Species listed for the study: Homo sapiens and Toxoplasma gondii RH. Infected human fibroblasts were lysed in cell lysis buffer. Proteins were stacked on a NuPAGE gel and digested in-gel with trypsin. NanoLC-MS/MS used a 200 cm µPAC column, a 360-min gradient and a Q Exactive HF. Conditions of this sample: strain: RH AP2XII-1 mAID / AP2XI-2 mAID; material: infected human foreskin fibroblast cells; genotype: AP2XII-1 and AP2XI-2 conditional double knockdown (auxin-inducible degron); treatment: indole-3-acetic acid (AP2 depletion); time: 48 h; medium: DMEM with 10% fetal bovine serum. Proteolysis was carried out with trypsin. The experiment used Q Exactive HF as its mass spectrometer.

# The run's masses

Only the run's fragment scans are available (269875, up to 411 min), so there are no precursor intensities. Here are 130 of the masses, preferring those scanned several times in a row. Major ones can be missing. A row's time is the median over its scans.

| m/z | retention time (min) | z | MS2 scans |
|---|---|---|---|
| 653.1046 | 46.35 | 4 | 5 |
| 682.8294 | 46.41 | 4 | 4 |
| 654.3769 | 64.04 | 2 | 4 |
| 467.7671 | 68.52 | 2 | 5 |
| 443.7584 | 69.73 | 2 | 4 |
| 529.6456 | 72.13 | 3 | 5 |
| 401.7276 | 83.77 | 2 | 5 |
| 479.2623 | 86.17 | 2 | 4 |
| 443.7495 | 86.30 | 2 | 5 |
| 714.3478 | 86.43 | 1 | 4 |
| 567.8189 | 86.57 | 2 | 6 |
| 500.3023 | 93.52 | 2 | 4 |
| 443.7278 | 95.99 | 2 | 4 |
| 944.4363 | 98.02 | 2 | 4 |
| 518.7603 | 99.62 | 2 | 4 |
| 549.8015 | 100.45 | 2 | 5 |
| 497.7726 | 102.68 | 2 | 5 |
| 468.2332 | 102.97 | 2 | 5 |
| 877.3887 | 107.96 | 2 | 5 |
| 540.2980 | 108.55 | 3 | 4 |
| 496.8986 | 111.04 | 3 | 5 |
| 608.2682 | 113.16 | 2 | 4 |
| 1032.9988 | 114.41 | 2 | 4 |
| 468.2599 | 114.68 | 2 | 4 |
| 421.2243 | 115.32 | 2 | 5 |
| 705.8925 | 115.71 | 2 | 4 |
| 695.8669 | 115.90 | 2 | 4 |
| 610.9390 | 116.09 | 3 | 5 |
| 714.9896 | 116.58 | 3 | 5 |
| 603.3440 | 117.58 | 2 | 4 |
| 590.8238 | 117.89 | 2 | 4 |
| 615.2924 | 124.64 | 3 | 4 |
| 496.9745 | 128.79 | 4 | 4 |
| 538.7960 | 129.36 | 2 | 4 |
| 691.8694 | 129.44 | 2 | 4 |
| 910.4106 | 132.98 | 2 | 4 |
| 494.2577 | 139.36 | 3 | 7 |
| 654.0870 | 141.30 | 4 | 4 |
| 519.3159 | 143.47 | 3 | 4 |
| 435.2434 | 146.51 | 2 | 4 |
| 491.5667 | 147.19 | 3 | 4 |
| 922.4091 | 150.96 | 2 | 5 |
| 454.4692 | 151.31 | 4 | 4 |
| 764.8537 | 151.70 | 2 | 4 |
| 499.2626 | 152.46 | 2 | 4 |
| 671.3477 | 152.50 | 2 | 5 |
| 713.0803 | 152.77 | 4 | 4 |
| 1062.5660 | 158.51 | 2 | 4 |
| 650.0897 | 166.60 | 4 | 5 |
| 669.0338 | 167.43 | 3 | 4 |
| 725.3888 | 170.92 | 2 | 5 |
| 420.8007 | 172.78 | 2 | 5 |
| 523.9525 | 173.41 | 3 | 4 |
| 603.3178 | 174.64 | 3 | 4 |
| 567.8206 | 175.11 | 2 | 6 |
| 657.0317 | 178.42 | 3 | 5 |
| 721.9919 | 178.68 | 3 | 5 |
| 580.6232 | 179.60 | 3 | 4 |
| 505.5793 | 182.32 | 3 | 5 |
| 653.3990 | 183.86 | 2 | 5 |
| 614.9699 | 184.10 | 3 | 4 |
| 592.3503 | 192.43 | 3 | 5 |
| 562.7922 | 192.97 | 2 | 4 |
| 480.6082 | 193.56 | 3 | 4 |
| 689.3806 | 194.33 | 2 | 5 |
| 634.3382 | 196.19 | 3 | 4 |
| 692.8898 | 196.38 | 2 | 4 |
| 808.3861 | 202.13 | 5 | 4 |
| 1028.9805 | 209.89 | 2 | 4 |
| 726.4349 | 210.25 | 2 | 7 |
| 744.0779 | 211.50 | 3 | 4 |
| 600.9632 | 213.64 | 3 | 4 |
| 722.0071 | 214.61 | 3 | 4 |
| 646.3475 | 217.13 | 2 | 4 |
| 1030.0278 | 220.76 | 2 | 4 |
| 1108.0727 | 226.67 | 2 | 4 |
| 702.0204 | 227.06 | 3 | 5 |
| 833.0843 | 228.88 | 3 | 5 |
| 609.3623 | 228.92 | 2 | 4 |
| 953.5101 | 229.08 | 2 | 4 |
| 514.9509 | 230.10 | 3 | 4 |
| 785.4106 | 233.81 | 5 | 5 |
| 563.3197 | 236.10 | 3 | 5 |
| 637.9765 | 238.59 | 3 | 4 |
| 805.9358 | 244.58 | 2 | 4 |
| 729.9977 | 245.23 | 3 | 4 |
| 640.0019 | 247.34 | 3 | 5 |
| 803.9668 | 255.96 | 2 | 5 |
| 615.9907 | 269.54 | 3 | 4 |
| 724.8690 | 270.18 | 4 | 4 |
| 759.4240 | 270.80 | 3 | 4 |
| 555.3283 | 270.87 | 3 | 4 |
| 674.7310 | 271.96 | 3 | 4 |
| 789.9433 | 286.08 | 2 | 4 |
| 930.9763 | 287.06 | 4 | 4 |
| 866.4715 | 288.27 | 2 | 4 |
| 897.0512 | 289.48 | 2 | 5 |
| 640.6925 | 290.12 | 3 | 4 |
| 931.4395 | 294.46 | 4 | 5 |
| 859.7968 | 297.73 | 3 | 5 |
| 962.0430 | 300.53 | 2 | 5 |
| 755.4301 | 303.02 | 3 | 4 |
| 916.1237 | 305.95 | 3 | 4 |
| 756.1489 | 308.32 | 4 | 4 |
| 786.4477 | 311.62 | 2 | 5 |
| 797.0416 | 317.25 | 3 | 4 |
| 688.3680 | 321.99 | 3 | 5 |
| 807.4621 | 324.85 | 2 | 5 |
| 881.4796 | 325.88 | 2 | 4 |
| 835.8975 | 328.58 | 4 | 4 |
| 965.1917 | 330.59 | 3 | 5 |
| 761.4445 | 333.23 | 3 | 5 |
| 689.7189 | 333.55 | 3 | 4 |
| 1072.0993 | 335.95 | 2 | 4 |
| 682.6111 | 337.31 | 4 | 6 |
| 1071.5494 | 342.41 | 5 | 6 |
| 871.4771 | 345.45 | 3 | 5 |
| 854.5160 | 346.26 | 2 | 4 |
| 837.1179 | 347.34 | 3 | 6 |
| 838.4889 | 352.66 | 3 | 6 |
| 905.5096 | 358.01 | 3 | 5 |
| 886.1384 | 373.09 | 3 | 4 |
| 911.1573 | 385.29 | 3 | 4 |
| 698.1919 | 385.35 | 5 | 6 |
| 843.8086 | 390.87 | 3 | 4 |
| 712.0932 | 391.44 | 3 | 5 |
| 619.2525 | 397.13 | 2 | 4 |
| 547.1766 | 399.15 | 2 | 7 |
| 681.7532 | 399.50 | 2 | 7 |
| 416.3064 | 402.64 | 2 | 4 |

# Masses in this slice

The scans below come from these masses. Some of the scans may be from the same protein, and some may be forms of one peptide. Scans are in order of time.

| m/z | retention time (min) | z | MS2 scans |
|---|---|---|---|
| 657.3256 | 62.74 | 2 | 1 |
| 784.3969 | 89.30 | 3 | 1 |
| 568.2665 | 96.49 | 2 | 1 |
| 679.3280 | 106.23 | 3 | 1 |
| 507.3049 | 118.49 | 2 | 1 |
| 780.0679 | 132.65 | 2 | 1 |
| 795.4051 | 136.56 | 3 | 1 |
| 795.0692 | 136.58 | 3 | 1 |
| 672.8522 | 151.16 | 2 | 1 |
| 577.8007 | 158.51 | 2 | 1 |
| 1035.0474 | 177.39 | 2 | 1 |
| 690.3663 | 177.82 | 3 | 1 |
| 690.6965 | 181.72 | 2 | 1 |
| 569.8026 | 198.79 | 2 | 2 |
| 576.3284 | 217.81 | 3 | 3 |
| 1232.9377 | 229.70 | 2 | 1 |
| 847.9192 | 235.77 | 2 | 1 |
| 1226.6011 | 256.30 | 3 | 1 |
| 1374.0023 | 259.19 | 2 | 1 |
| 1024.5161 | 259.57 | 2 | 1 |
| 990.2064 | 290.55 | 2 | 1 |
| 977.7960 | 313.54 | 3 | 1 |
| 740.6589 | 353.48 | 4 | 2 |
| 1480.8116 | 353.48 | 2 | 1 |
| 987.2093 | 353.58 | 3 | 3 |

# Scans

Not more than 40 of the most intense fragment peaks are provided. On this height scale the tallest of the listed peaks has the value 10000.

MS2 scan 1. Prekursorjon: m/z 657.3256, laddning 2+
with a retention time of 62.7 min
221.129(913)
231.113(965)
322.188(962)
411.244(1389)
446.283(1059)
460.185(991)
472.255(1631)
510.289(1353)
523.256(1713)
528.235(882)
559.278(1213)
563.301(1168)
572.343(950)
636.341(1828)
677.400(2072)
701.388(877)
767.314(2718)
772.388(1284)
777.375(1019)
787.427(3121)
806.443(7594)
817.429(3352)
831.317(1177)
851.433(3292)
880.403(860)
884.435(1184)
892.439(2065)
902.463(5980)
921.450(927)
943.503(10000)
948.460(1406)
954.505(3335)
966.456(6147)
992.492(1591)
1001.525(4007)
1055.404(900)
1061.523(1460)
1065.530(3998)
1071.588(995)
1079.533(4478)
Fragment assignments:
y9: 966.456
y9-CH4SO: 902.463
y10-CH4SO: 1001.525
y10: 1065.530
y8: 851.433
y6: 636.341
y5: 523.256
b2-H2O: 231.113
y6-CH4SO: 572.343
a2: 221.129
Possible identities:
- FTVDSQLAM[+15.9949]SAK: probable
From: Ribonucleoside-diphosphate reductase (BN1205_013310, B9PYC5, Toxoplasma gondii)

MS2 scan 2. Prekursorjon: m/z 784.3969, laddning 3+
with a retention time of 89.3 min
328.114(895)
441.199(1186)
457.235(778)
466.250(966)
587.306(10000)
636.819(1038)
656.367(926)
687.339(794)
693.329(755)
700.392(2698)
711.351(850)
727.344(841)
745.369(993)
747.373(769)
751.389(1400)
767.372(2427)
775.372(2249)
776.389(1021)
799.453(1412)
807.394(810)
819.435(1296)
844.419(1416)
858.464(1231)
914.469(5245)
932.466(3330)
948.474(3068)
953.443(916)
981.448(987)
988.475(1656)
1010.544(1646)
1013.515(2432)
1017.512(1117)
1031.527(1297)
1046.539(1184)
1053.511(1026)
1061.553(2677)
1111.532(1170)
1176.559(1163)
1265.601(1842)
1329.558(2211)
Fragment assignments:
y5: 587.306
y8: 914.469
b9-NH3: 932.466
y6: 700.392
y7: 799.453
b10-NH3: 1031.527
int IPDD: 441.199
b12-H2O++: 636.819
y13++: 745.369
int PDD: 328.114
y12-NH3++: 693.329
Possible identities:
- QQLIAHNGSVQNM[+15.9949]DVIPDDLK: probable
From: Ribonucleoside-diphosphate reductase (BN1205_013310, B9PYC5, Toxoplasma gondii)

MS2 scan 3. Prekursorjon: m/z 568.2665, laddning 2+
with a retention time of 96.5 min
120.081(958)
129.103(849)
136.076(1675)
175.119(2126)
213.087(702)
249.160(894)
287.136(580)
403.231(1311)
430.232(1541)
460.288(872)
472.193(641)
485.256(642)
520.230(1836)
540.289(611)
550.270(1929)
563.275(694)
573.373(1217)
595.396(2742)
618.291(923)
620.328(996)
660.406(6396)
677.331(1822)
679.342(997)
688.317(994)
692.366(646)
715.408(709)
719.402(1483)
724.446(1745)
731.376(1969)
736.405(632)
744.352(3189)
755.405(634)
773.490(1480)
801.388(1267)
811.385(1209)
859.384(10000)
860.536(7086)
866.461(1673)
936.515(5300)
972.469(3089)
Fragment assignments:
y6: 859.384
y5: 744.352
y7: 972.469
y1: 175.119
immonium Y: 136.076
immonium F: 120.081
a2: 249.160
y3: 485.256
Possible identities:
- YLDC[+57.0215]VFYR: secure
From: Uncharacterized protein (BN1205_058210, B9QIJ2, Toxoplasma gondii)
Probable second peptide in the scan: EM[+15.9949]SLSLTALR (2+, m/z 568.81): y4 460.288, y5 573.373, y6 660.406, y7 773.490

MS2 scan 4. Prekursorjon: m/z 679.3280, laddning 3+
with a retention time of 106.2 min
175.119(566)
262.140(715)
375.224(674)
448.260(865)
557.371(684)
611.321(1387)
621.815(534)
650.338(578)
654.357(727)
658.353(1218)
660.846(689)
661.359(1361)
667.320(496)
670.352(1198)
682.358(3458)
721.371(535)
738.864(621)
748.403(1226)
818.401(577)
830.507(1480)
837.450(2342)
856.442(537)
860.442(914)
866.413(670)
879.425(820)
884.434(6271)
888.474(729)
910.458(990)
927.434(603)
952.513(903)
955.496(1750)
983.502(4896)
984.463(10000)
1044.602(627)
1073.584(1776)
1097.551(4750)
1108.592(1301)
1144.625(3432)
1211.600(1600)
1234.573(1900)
Fragment assignments:
y8: 984.463
y9: 1097.551
y10: 1234.573
y15-H2O++: 879.425
y12++: 738.864
y7: 927.434
y1: 175.119
Possible identities:
- M[+15.9949]IEAVQNHIGSLNW[+31.9898]GYR: outside chance
From: Thioredoxin reductase 1, cytoplasmic (TXNRD1, Q16881, Homo sapiens), if the peptide is right

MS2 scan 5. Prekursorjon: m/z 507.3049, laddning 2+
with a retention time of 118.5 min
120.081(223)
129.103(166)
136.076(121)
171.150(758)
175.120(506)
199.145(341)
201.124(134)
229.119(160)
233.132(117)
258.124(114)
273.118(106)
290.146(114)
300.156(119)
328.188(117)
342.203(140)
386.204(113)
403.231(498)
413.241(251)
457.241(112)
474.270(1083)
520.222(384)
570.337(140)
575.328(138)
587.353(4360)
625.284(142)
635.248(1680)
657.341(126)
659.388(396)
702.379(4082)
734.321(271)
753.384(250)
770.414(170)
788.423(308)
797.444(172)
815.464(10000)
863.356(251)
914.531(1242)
Fragment assignments:
y7: 815.464
y5: 587.353
y6: 702.379
y8: 914.531
y4: 474.270
a2: 171.150
y1: 175.120
y3: 403.231
b2: 199.145
int LDLA: 413.241
int LD: 229.119
int LDL: 342.203
int LD-CO: 201.124
int DLA: 300.156
int VLD: 328.188
y2: 290.146
y3-NH3: 386.204
y4-NH3: 457.241
y2-NH3: 273.118
Possible identities:
- VVLDLAIDR: secure
From: Ribonucleoside-diphosphate reductase (BN1205_013310, B9PYC5, Toxoplasma gondii)

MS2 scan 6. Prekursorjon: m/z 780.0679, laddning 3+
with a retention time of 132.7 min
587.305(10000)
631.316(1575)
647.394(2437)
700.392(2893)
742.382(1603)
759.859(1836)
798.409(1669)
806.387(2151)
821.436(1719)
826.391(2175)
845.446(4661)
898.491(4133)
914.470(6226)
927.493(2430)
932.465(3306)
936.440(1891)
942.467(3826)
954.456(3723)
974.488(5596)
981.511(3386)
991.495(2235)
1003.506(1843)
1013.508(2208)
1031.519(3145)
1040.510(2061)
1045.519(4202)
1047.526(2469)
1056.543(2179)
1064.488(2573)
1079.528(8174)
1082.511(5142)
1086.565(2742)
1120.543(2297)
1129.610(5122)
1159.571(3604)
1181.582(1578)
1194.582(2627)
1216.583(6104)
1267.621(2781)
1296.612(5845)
Fragment assignments:
y5: 587.305
y8: 914.470
y18-H2O++: 974.488
y9: 1045.519
y10: 1159.571
b9-NH3: 932.465
b10-NH3: 1031.519
y6: 700.392
b14-H2O++: 759.859
Possible identities:
- QQLIAHNGSVQNMDVIPDDLK picked at isotope +3: favoured
- QQLIAHN[+0.9840]GSVQNMDVIPDDLK picked at isotope +2: outside chance
From: Ribonucleoside-diphosphate reductase (BN1205_013310, B9PYC5, Toxoplasma gondii)

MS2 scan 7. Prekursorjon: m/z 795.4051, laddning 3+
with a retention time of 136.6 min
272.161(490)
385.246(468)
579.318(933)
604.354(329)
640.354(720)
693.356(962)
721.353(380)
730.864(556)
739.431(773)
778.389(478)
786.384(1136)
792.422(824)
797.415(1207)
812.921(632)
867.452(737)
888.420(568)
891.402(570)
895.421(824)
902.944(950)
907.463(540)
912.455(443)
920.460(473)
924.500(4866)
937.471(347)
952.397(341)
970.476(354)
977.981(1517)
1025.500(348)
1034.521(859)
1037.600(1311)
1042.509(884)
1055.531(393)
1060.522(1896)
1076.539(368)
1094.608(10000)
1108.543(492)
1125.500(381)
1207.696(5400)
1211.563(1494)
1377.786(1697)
Fragment assignments:
y9: 1060.522
y17++: 977.981
y6: 693.356
b16++: 902.944
y5: 579.318
y9-H2O: 1042.509
y18++: 1034.521
y7: 792.422
y14++: 812.921
b13++: 730.864
y16++: 920.460
y18-H2O++: 1025.500
Possible identities:
- APFIDQSHSLNIHMVNPTYAK picked at isotope +1: probable
From: Ribonucleoside-diphosphate reductase (BN1205_013310, B9PYC5, Toxoplasma gondii)

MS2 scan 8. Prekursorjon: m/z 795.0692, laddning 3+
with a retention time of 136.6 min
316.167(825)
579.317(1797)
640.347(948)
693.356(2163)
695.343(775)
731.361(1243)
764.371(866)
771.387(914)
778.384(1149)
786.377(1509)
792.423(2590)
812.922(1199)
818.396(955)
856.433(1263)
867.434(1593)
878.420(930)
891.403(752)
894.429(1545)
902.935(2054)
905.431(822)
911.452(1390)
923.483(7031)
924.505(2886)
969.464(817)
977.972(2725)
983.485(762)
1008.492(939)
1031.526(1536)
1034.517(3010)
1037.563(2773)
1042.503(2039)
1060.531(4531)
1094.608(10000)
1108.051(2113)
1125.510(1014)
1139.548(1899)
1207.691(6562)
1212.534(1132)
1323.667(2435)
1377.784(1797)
Fragment assignments:
y8: 923.483
y9: 1060.531
y18++: 1034.517
y17++: 977.972
y7: 792.423
b12: 1323.667
y6: 693.356
y19++: 1108.051
b16++: 902.935
y9-H2O: 1042.503
y5: 579.317
b16-NH3++: 894.429
y16-H2O++: 911.452
y15++: 856.433
y14++: 812.922
b8-H2O: 878.420
y20+++: 771.387
b3: 316.167
y17-NH3++: 969.464
Possible identities:
- APFIDQSHSLNIHMVNPTYAK: secure
From: Ribonucleoside-diphosphate reductase (BN1205_013310, B9PYC5, Toxoplasma gondii)

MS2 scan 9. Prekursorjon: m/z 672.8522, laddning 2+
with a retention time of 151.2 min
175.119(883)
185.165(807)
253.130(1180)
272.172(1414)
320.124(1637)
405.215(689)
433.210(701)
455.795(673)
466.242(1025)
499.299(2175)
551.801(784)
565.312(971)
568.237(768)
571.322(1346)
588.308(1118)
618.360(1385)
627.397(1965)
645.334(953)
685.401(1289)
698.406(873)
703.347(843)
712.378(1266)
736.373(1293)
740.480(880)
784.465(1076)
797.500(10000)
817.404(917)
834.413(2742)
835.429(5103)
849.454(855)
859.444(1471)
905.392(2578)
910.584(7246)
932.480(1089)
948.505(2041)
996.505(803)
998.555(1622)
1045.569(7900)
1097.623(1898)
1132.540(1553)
Fragment assignments:
y10: 1132.540
y7: 859.444
y6: 712.378
y2: 253.130
y4: 466.242
y5: 565.312
a2: 185.165
Possible identities:
- VLSGEFFVVNPH: probable
From: Ribonucleoside-diphosphate reductase (BN1205_013310, B9PYC5, Toxoplasma gondii)

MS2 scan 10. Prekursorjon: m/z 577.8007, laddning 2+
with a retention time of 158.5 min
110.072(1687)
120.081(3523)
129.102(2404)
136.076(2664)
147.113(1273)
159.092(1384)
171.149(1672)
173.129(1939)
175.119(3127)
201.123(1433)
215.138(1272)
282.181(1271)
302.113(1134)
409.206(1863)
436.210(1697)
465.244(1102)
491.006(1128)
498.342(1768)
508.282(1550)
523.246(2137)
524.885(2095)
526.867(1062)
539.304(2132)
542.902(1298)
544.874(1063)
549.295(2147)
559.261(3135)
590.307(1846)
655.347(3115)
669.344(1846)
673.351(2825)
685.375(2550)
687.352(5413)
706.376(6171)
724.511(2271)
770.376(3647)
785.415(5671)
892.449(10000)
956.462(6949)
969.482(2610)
Fragment assignments:
y7: 956.462
y6-CH4SO: 706.376
y6: 770.376
immonium F: 120.081
y5: 655.347
y1-H2O: 129.102
a2: 171.149
y4: 508.282
immonium W: 159.092
y1: 147.113
Possible identities:
- VVWDFIM[+15.9949]TK: secure
From: sphingolipid 4-desaturase (BN1205_060040, B9Q7C5, Toxoplasma gondii)

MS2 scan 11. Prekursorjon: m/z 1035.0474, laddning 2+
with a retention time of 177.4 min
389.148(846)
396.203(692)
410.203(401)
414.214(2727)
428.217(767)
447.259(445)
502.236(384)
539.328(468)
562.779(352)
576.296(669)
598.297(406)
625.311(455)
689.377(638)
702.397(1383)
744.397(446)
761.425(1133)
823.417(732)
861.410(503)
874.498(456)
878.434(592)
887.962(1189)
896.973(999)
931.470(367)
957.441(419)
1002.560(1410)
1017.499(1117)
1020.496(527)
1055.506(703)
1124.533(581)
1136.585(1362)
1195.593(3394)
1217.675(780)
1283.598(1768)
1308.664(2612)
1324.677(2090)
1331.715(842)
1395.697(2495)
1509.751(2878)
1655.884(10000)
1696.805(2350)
Fragment assignments:
y15: 1655.884
b11: 1195.593
b3: 414.214
b12: 1308.664
b15: 1696.805
y9: 1002.560
y16-H2O++: 887.962
y6: 761.425
y16++: 896.973
int C[+57.0215]LD: 389.148
y12: 1331.715
y11: 1217.675
b3-H2O: 396.203
b10: 1124.533
y7: 874.498
b5: 625.311
y6-NH3: 744.397
b11++: 598.297
int IC[+57.0215]LD: 502.236
b10++: 562.779
Possible identities:
- IYHPNINSQGAIC[+57.0215]LDILK: secure
From: Ubiquitin-conjugating enzyme domain-containing protein (BN1205_010970, A0A0F7UQJ6, Toxoplasma gondii)
Probable second peptide in the scan: SLSSAINASTGNYLLESVNK (2+, m/z 1034.54): y4 447.259, y5 576.296, y12 1324.677, y14 1509.751

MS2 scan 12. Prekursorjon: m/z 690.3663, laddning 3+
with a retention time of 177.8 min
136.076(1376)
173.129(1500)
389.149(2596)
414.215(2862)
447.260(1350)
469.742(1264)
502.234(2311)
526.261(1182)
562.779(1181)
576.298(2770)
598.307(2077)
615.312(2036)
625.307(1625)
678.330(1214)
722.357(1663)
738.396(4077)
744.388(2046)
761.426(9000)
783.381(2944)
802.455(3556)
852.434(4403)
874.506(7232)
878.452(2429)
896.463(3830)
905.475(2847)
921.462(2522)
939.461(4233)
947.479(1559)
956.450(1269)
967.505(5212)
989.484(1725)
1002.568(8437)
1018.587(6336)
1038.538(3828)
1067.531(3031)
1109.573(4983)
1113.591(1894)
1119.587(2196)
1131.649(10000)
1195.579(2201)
Same neutral mass as scan 11, in a different charge state and at about the same time. Recurring here: that scan's b3, b5, b10++, b11, b11++, y6, y7 and y9.
Fragment assignments:
y6: 761.426
y9: 1002.568
y7: 874.506
b7: 852.434
b8: 939.461
b6: 738.396
b9: 1067.531
b3: 414.215
int C[+57.0215]LD: 389.149
b8-H2O: 921.462
int IC[+57.0215]LD: 502.234
b11: 1195.579
b11++: 598.307
y6-NH3: 744.388
y10-NH3: 1113.591
b5: 625.307
immonium Y: 136.076
int PNINS: 526.261
b10++: 562.779
Possible identities:
- IYHPNINSQGAIC[+57.0215]LDILK: secure
From: Ubiquitin-conjugating enzyme domain-containing protein (BN1205_010970, A0A0F7UQJ6, Toxoplasma gondii)

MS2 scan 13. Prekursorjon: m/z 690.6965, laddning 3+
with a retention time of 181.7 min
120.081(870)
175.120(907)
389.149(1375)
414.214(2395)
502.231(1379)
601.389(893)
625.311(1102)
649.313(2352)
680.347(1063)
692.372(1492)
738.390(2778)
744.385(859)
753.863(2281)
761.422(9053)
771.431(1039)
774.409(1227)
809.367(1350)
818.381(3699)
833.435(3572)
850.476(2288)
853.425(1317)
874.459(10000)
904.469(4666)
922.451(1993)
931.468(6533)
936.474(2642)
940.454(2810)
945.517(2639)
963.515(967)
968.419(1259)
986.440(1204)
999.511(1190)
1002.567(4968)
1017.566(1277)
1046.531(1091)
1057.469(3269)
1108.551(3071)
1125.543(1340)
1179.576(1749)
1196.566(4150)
Against scan 11, the neutral mass is about 0.99 Da heavier. Recurring here: scan 11's b3, b5, y6 and y9. Shifted by that mass: scan 11's b10 to 1125.543, b11 to 1196.566.
Fragment assignments:
y6: 761.422
y9: 1002.567
b11: 1196.566
b8: 940.454
b6: 738.390
b3: 414.214
b8-H2O: 922.451
int IC[+57.0215]LD: 502.231
int C[+57.0215]LD: 389.149
b10: 1125.543
b7: 853.425
b5: 625.311
y5: 601.389
y6-NH3: 744.385
Possible identities:
- IYHPNIN[+0.9840]SQGAIC[+57.0215]LDILK: secure
From: Ubiquitin-conjugating enzyme domain-containing protein (BN1205_010970, A0A0F7UQJ6, Toxoplasma gondii)

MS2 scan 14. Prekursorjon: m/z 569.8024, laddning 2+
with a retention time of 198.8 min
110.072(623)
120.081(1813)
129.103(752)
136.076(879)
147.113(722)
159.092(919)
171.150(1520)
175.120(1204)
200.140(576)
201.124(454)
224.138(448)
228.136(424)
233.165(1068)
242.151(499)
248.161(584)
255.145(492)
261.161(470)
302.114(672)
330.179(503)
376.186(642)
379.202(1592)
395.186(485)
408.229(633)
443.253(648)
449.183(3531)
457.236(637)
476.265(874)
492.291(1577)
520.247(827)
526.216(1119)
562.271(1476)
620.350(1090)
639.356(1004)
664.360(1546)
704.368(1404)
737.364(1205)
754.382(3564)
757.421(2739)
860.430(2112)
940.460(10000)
Compared with scan 10, the neutral mass is about 16.00 Da lighter. Recurring here: that scan's y1. Moved by the same mass: scan 10's y4 to 492.291, y5 to 639.356, y6 to 754.382, y7 to 940.460.
Fragment assignments:
y7: 940.460
y6: 754.382
int WDF: 449.183
immonium F: 120.081
y3: 379.202
y4: 492.291
a2: 171.150
int WDFI: 562.271
int FI-CO: 233.165
y5: 639.356
immonium W: 159.092
y1-H2O: 129.103
y1: 147.113
int WD: 302.114
int DFI: 376.186
y2: 248.161
int FI: 261.161
Possible identities:
- VVWDFIMTK: secure
From: sphingolipid 4-desaturase (BN1205_060040, B9Q7C5, Toxoplasma gondii)

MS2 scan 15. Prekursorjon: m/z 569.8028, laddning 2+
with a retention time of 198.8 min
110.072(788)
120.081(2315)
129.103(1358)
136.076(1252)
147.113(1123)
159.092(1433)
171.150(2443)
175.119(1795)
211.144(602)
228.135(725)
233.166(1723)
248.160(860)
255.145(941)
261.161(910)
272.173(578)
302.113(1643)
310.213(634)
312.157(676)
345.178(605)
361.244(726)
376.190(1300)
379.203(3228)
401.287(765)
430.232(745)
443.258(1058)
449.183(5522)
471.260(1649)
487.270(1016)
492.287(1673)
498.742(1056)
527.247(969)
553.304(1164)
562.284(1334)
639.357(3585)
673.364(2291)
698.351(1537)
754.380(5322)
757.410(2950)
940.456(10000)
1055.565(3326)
Same precursor as scan 14 and at about the same time. Recurring here: scan 14's y1, y2, y3, y4, y5, y6 and y7.
Fragment assignments:
y7: 940.456
int WDF: 449.183
y6: 754.380
y5: 639.357
y3: 379.203
a2: 171.150
immonium F: 120.081
int FI-CO: 233.166
y4: 492.287
int WD: 302.113
immonium W: 159.092
y1-H2O: 129.103
int DFI: 376.190
y1: 147.113
int FI: 261.161
y2: 248.160
Possible identities:
- VVWDFIMTK: secure
From: sphingolipid 4-desaturase (BN1205_060040, B9Q7C5, Toxoplasma gondii)

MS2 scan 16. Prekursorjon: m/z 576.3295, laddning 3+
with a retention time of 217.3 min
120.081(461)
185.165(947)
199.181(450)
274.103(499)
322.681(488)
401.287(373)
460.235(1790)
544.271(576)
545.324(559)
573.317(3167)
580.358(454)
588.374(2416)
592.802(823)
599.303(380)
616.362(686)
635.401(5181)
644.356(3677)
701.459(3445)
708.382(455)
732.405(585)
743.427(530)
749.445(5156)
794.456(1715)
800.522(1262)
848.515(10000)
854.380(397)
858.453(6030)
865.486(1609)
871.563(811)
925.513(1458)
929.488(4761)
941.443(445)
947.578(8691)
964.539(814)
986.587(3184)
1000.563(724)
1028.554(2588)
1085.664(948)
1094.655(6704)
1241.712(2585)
Against scan 9, this peptide measures about 382.28 Da heavier. Moved by the same mass: that scan's y2 to 635.401 (y5 here), y4 to 848.515 (y7 here), y5 to 947.578 (y8 here), y6 to 1094.655 (y9 here), y7 to 1241.712 (y10 here).
Fragment assignments:
y7: 848.515
y8: 947.578
y9: 1094.655
y5: 635.401
y6: 749.445
y10: 1241.712
a2: 185.165
y6-NH3: 732.405
int SGE: 274.103
immonium F: 120.081
y3: 401.287
Possible identities:
- VLSGEFFVVNPHLLR: secure
From: Ribonucleoside-diphosphate reductase (BN1205_013310, B9PYC5, Toxoplasma gondii)

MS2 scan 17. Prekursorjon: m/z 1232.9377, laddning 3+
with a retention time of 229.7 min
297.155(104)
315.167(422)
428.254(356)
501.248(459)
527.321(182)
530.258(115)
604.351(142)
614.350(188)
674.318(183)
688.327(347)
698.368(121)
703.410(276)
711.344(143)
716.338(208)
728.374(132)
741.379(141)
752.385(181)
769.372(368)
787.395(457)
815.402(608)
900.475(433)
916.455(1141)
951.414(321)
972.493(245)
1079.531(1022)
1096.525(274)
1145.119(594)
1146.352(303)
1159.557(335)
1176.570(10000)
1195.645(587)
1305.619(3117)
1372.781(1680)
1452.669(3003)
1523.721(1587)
Fragment assignments:
y9: 1176.570
y10: 1305.619
y11: 1452.669
y12: 1523.721
y7: 916.455
y6: 815.402
y3: 501.248
b3: 315.167
b4: 428.254
y9-NH3: 1159.557
b6: 614.350
b5: 527.321
y5-NH3: 711.344
y5: 728.374
b3-H2O: 297.155
Possible identities:
- NSLLVSPM[+15.9949]PTASTSQILGNNEAFEPYTSNIYYR picked at isotope +3: favoured
From: Ribonucleoside-diphosphate reductase (BN1205_013310, B9PYC5, Toxoplasma gondii), if the peptide is right

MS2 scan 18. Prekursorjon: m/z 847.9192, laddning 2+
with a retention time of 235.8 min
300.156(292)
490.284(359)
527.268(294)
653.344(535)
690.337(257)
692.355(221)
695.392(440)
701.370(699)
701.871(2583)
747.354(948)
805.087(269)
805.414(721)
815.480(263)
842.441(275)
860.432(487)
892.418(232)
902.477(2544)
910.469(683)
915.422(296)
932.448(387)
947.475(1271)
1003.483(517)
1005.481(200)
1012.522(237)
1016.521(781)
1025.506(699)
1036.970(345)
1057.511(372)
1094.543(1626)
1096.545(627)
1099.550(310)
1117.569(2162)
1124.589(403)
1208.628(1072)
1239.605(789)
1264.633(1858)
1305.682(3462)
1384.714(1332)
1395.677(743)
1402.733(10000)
Fragment assignments:
y8: 902.477
y10: 1117.569
y11: 1264.633
y9: 1016.521
y12: 1395.677
y6-NH3: 701.370
y4: 490.284
y10-H2O: 1099.550
b3: 300.156
Possible identities:
- DALMFTNPSLDAIMR: secure
From: Uncharacterized protein (BN1205_058210, B9QIJ2, Toxoplasma gondii)

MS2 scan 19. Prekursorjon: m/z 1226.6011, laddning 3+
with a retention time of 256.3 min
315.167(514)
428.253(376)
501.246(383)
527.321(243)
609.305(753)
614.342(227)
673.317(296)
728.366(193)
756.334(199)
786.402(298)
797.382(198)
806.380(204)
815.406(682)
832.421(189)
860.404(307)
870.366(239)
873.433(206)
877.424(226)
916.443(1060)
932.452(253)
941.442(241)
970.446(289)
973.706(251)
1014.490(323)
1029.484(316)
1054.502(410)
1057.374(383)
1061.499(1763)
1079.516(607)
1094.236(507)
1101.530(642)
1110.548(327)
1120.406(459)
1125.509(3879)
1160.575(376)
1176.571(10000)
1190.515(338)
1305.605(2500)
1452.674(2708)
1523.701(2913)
Fragment assignments:
y9: 1176.571
y12: 1523.701
y11: 1452.674
y10: 1305.605
y8-H2O: 1061.499
y7: 916.443
y6: 815.406
y8: 1079.516
b3: 315.167
y3: 501.246
b4: 428.253
b5: 527.321
b6: 614.342
y6-H2O: 797.382
y5: 728.366
Possible identities:
- NSLLVSPMPTASTSQILGNNEAFEPYTSNIYYR: probable
From: Ribonucleoside-diphosphate reductase (BN1205_013310, B9PYC5, Toxoplasma gondii)

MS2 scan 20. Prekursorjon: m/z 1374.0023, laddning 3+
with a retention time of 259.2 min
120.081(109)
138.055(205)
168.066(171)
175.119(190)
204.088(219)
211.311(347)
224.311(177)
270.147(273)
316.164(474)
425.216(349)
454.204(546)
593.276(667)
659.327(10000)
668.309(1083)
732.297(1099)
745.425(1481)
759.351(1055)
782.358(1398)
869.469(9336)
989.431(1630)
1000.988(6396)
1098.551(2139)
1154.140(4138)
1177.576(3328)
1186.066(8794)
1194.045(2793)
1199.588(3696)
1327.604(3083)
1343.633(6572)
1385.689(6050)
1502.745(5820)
Fragment assignments:
y5: 659.327
y7: 869.469
y20++: 1186.066
y23++: 1343.633
y16++: 1000.988
y11: 1385.689
y9: 1098.551
int APF: 316.164
y3: 425.216
b3-H2O: 270.147
y1: 175.119
immonium F: 120.081
Possible identities:
- STVSNASETEQLLAPFAPDGTPQDFQWTTQPIPHSYR picked at isotope +3: probable
From: sphingolipid 4-desaturase (BN1205_060040, B9Q7C5, Toxoplasma gondii)

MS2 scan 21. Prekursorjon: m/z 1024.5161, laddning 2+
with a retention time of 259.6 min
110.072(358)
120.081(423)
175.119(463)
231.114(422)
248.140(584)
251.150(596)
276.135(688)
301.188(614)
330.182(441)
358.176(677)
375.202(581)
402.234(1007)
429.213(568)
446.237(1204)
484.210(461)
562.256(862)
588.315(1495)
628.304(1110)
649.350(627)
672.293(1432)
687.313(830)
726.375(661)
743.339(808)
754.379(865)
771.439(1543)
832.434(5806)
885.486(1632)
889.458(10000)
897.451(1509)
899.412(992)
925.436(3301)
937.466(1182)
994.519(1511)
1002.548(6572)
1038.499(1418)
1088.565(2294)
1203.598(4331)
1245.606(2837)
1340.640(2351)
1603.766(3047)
Fragment assignments:
y8: 889.458
y9: 1002.548
y7: 832.434
y5: 588.315
b6-H2O: 672.293
b4: 446.237
y4: 402.234
b2: 276.135
b3-NH3: 358.176
y3: 301.188
a2: 248.140
b3: 375.202
b4-NH3: 429.213
immonium F: 120.081
Possible identities:
- QFVADELNELGPFWTGPK: secure
From: sphingolipid 4-desaturase (BN1205_060040, B9Q7C5, Toxoplasma gondii)

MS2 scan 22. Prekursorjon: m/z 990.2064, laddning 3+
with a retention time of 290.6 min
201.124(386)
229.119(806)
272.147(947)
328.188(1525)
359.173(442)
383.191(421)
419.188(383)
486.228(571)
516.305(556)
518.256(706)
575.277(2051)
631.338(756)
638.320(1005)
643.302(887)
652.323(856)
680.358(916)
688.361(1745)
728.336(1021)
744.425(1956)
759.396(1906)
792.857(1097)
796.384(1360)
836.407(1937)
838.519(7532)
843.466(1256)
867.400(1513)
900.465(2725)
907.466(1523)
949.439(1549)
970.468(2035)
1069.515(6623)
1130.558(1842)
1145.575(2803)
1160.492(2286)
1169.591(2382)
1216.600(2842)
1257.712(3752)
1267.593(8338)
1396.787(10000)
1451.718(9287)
Fragment assignments:
b8: 838.519
y10: 1069.515
b13: 1257.712
y6: 575.277
y8: 759.396
y7: 688.361
b3: 328.188
b2: 229.119
y5: 518.256
a2: 201.124
Possible identities:
- DIVLAGLRPPPGAPSTSGLVYFAIGEANGK picked at isotope +1: probable
From: Uncharacterized protein (BN1205_058210, B9QIJ2, Toxoplasma gondii)

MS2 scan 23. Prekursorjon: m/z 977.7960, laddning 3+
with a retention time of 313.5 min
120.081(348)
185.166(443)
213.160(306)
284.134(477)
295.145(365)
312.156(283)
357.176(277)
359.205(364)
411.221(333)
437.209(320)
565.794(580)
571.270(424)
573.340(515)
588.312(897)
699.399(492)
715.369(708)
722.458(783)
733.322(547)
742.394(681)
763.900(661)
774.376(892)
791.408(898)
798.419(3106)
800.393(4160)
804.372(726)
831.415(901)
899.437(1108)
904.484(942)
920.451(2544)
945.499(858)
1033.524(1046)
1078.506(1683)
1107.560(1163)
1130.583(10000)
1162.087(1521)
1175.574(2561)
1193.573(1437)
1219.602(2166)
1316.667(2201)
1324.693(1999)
Fragment assignments:
y9: 1130.583
y7: 920.451
y10: 1316.667
y8: 1033.524
y6: 791.408
y6-NH3: 774.376
y9++: 565.794
y5: 573.340
y3: 359.205
immonium F: 120.081
int ENI: 357.176
Possible identities:
- FGEENIEVYHSYFWPLEW[+31.9898]TIPSR: uncertain
From: Thioredoxin reductase 1, cytoplasmic (TXNRD1, Q16881, Homo sapiens), if the peptide is right

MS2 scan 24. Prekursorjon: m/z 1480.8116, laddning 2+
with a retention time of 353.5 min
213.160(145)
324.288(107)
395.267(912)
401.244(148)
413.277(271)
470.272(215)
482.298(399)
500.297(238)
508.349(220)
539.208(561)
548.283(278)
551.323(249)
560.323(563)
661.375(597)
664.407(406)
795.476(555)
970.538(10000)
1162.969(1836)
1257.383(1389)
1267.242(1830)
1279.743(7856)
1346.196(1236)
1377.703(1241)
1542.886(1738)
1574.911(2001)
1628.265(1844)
Fragment assignments:
y8: 970.538
y11: 1279.743
b4-H2O: 395.267
y4: 560.323
int PNPDD: 539.208
int PEIAH: 548.283
b4: 413.277
b5-H2O: 508.349
b2: 213.160
Possible identities:
- VLLSISSLLTDPNPDDPLVPEIAHLYK picked at isotope +1: uncertain
From: Ubiquitin-conjugating enzyme domain-containing protein (BN1205_010970, A0A0F7UQJ6, Toxoplasma gondii), if the peptide is right

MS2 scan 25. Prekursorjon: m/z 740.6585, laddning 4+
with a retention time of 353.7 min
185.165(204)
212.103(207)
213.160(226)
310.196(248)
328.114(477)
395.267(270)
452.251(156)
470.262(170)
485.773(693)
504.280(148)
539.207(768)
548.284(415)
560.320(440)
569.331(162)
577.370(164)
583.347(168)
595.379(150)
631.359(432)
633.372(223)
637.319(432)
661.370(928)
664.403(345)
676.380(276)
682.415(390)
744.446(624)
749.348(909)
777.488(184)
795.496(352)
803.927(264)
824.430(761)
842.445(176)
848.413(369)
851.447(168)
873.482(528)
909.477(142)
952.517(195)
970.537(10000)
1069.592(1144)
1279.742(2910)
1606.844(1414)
Fragment assignments:
y8: 970.537
y11: 1279.742
y14: 1606.844
int PEIAHL: 661.370
int PNPDD: 539.207
y8++: 485.773
y6: 744.446
y7: 873.482
int PDD: 328.114
y4: 560.320
y5: 631.359
int PDDPLV: 637.319
int PEIAH: 548.284
b7-H2O: 682.415
b8-H2O: 795.496
b4-H2O: 395.267
y14++: 803.927
b2: 213.160
int PN: 212.103
a2: 185.165
y8-H2O: 952.517
b6-H2O: 595.379
y16++: 909.477
Possible identities:
- VLLSISSLLTDPNPDDPLVPEIAHLYK: probable
From: Ubiquitin-conjugating enzyme domain-containing protein (BN1205_010970, A0A0F7UQJ6, Toxoplasma gondii)

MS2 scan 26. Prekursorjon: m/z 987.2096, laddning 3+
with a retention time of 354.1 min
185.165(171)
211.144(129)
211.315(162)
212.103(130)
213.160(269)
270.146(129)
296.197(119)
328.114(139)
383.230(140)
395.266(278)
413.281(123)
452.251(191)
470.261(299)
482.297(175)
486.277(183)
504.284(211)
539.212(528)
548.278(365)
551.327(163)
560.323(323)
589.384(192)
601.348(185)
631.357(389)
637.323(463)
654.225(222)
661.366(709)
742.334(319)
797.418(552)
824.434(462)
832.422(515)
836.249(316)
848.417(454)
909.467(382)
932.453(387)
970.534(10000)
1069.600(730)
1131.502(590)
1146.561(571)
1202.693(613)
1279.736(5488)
The same neutral mass as scan 25, in a different charge state and at about the same time. Shared peaks include scan 25's b2, y4, y5, y8, y11 and y16++.
Fragment assignments:
y8: 970.534
y11: 1279.736
y9: 1069.600
int PEIAHL: 661.366
int PNPDD: 539.212
int PDDPLV: 637.323
y5: 631.357
y16++: 909.467
y4: 560.323
b4-H2O: 395.266
b2: 213.160
a2: 185.165
int PDD: 328.114
int PN: 212.103
int PL: 211.144
b4: 413.281
Possible identities:
- VLLSISSLLTDPNPDDPLVPEIAHLYK: probable
From: Ubiquitin-conjugating enzyme domain-containing protein (BN1205_010970, A0A0F7UQJ6, Toxoplasma gondii)

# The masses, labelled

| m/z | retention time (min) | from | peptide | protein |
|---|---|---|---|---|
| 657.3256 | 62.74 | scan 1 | FTVDSQLAM[+15.9949]SAK | Ribonucleoside-diphosphate reductase (B9PYC5) |
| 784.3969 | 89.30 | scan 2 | QQLIAHNGSVQNM[+15.9949]DVIPDDLK | Ribonucleoside-diphosphate reductase (B9PYC5) |
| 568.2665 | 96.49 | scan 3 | YLDC[+57.0215]VFYR | Uncharacterized protein (B9QIJ2) |
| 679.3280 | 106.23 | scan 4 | M[+15.9949]IEAVQNHIGSLNW[+31.9898]GYR (only a guess) | TXNRD1, if the peptide is right |
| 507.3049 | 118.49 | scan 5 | VVLDLAIDR | Ribonucleoside-diphosphate reductase (B9PYC5) |
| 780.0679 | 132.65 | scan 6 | QQLIAHNGSVQNMDVIPDDLK picked at isotope +3 (uncertain) | Ribonucleoside-diphosphate reductase (B9PYC5) |
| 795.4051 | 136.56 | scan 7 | APFIDQSHSLNIHMVNPTYAK picked at isotope +1 | Ribonucleoside-diphosphate reductase (B9PYC5) |
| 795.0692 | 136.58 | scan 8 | APFIDQSHSLNIHMVNPTYAK | Ribonucleoside-diphosphate reductase (B9PYC5) |
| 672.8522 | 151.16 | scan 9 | VLSGEFFVVNPH | Ribonucleoside-diphosphate reductase (B9PYC5) |
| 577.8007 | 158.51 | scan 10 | VVWDFIM[+15.9949]TK | sphingolipid 4-desaturase (B9Q7C5) |
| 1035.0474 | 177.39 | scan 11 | IYHPNINSQGAIC[+57.0215]LDILK | Ubiquitin-conjugating enzyme domain-containing protein (A0A0F7UQJ6) |
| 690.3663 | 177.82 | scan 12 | IYHPNINSQGAIC[+57.0215]LDILK | Ubiquitin-conjugating enzyme domain-containing protein (A0A0F7UQJ6) |
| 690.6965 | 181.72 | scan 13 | IYHPNIN[+0.9840]SQGAIC[+57.0215]LDILK | Ubiquitin-conjugating enzyme domain-containing protein (A0A0F7UQJ6) |
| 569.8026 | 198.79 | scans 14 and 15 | VVWDFIMTK | sphingolipid 4-desaturase (B9Q7C5) |
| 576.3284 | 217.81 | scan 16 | VLSGEFFVVNPHLLR | Ribonucleoside-diphosphate reductase (B9PYC5) |
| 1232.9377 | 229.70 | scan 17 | NSLLVSPM[+15.9949]PTASTSQILGNNEAFEPYTSNIYYR picked at isotope +3 (uncertain) | Ribonucleoside-diphosphate reductase (B9PYC5), if the peptide is right |
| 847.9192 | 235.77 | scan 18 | DALMFTNPSLDAIMR | Uncharacterized protein (B9QIJ2) |
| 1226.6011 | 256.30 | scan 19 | NSLLVSPMPTASTSQILGNNEAFEPYTSNIYYR | Ribonucleoside-diphosphate reductase (B9PYC5) |
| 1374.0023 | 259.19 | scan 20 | STVSNASETEQLLAPFAPDGTPQDFQWTTQPIPHSYR picked at isotope +3 | sphingolipid 4-desaturase (B9Q7C5) |
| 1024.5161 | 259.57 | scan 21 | QFVADELNELGPFWTGPK | sphingolipid 4-desaturase (B9Q7C5) |
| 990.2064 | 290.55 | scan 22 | DIVLAGLRPPPGAPSTSGLVYFAIGEANGK picked at isotope +1 | Uncharacterized protein (B9QIJ2) |
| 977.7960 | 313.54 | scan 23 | FGEENIEVYHSYFWPLEW[+31.9898]TIPSR (only a guess) | TXNRD1, if the peptide is right |
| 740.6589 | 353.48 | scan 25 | VLLSISSLLTDPNPDDPLVPEIAHLYK | Ubiquitin-conjugating enzyme domain-containing protein (A0A0F7UQJ6) |
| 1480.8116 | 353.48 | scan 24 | VLLSISSLLTDPNPDDPLVPEIAHLYK picked at isotope +1 (uncertain) | Ubiquitin-conjugating enzyme domain-containing protein (A0A0F7UQJ6), if the peptide is right |
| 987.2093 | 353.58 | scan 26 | VLLSISSLLTDPNPDDPLVPEIAHLYK | Ubiquitin-conjugating enzyme domain-containing protein (A0A0F7UQJ6) |

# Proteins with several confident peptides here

- Scans 1, 2, 5, 6, 7, 8, 9, 16 and 19: 7 peptides of Ribonucleoside-diphosphate reductase (BN1205_013310, B9PYC5, Toxoplasma gondii). These scans cover residues 654-686, 688-702, 716-736, 749-778 and 809-820 of its 877 residues. Scan 17 may belong here too.
- Scans 3, 18 and 22: 3 peptides of Uncharacterized protein (BN1205_058210, B9QIJ2, Toxoplasma gondii). These scans cover residues 165-172, 238-267 and 272-286 of its 428 residues.
- Scans 10, 14, 15, 20 and 21: 3 peptides of sphingolipid 4-desaturase (BN1205_060040, B9Q7C5, Toxoplasma gondii). These scans cover residues 49-85, 361-369 and 393-410 of its 424 residues.
- Scans 11, 12, 13, 25 and 26: 2 peptides of Ubiquitin-conjugating enzyme domain-containing protein (BN1205_010970, A0A0F7UQJ6, Toxoplasma gondii). These scans cover residues 307-324 and 336-362 of its 381 residues. Scan 24 may belong here too.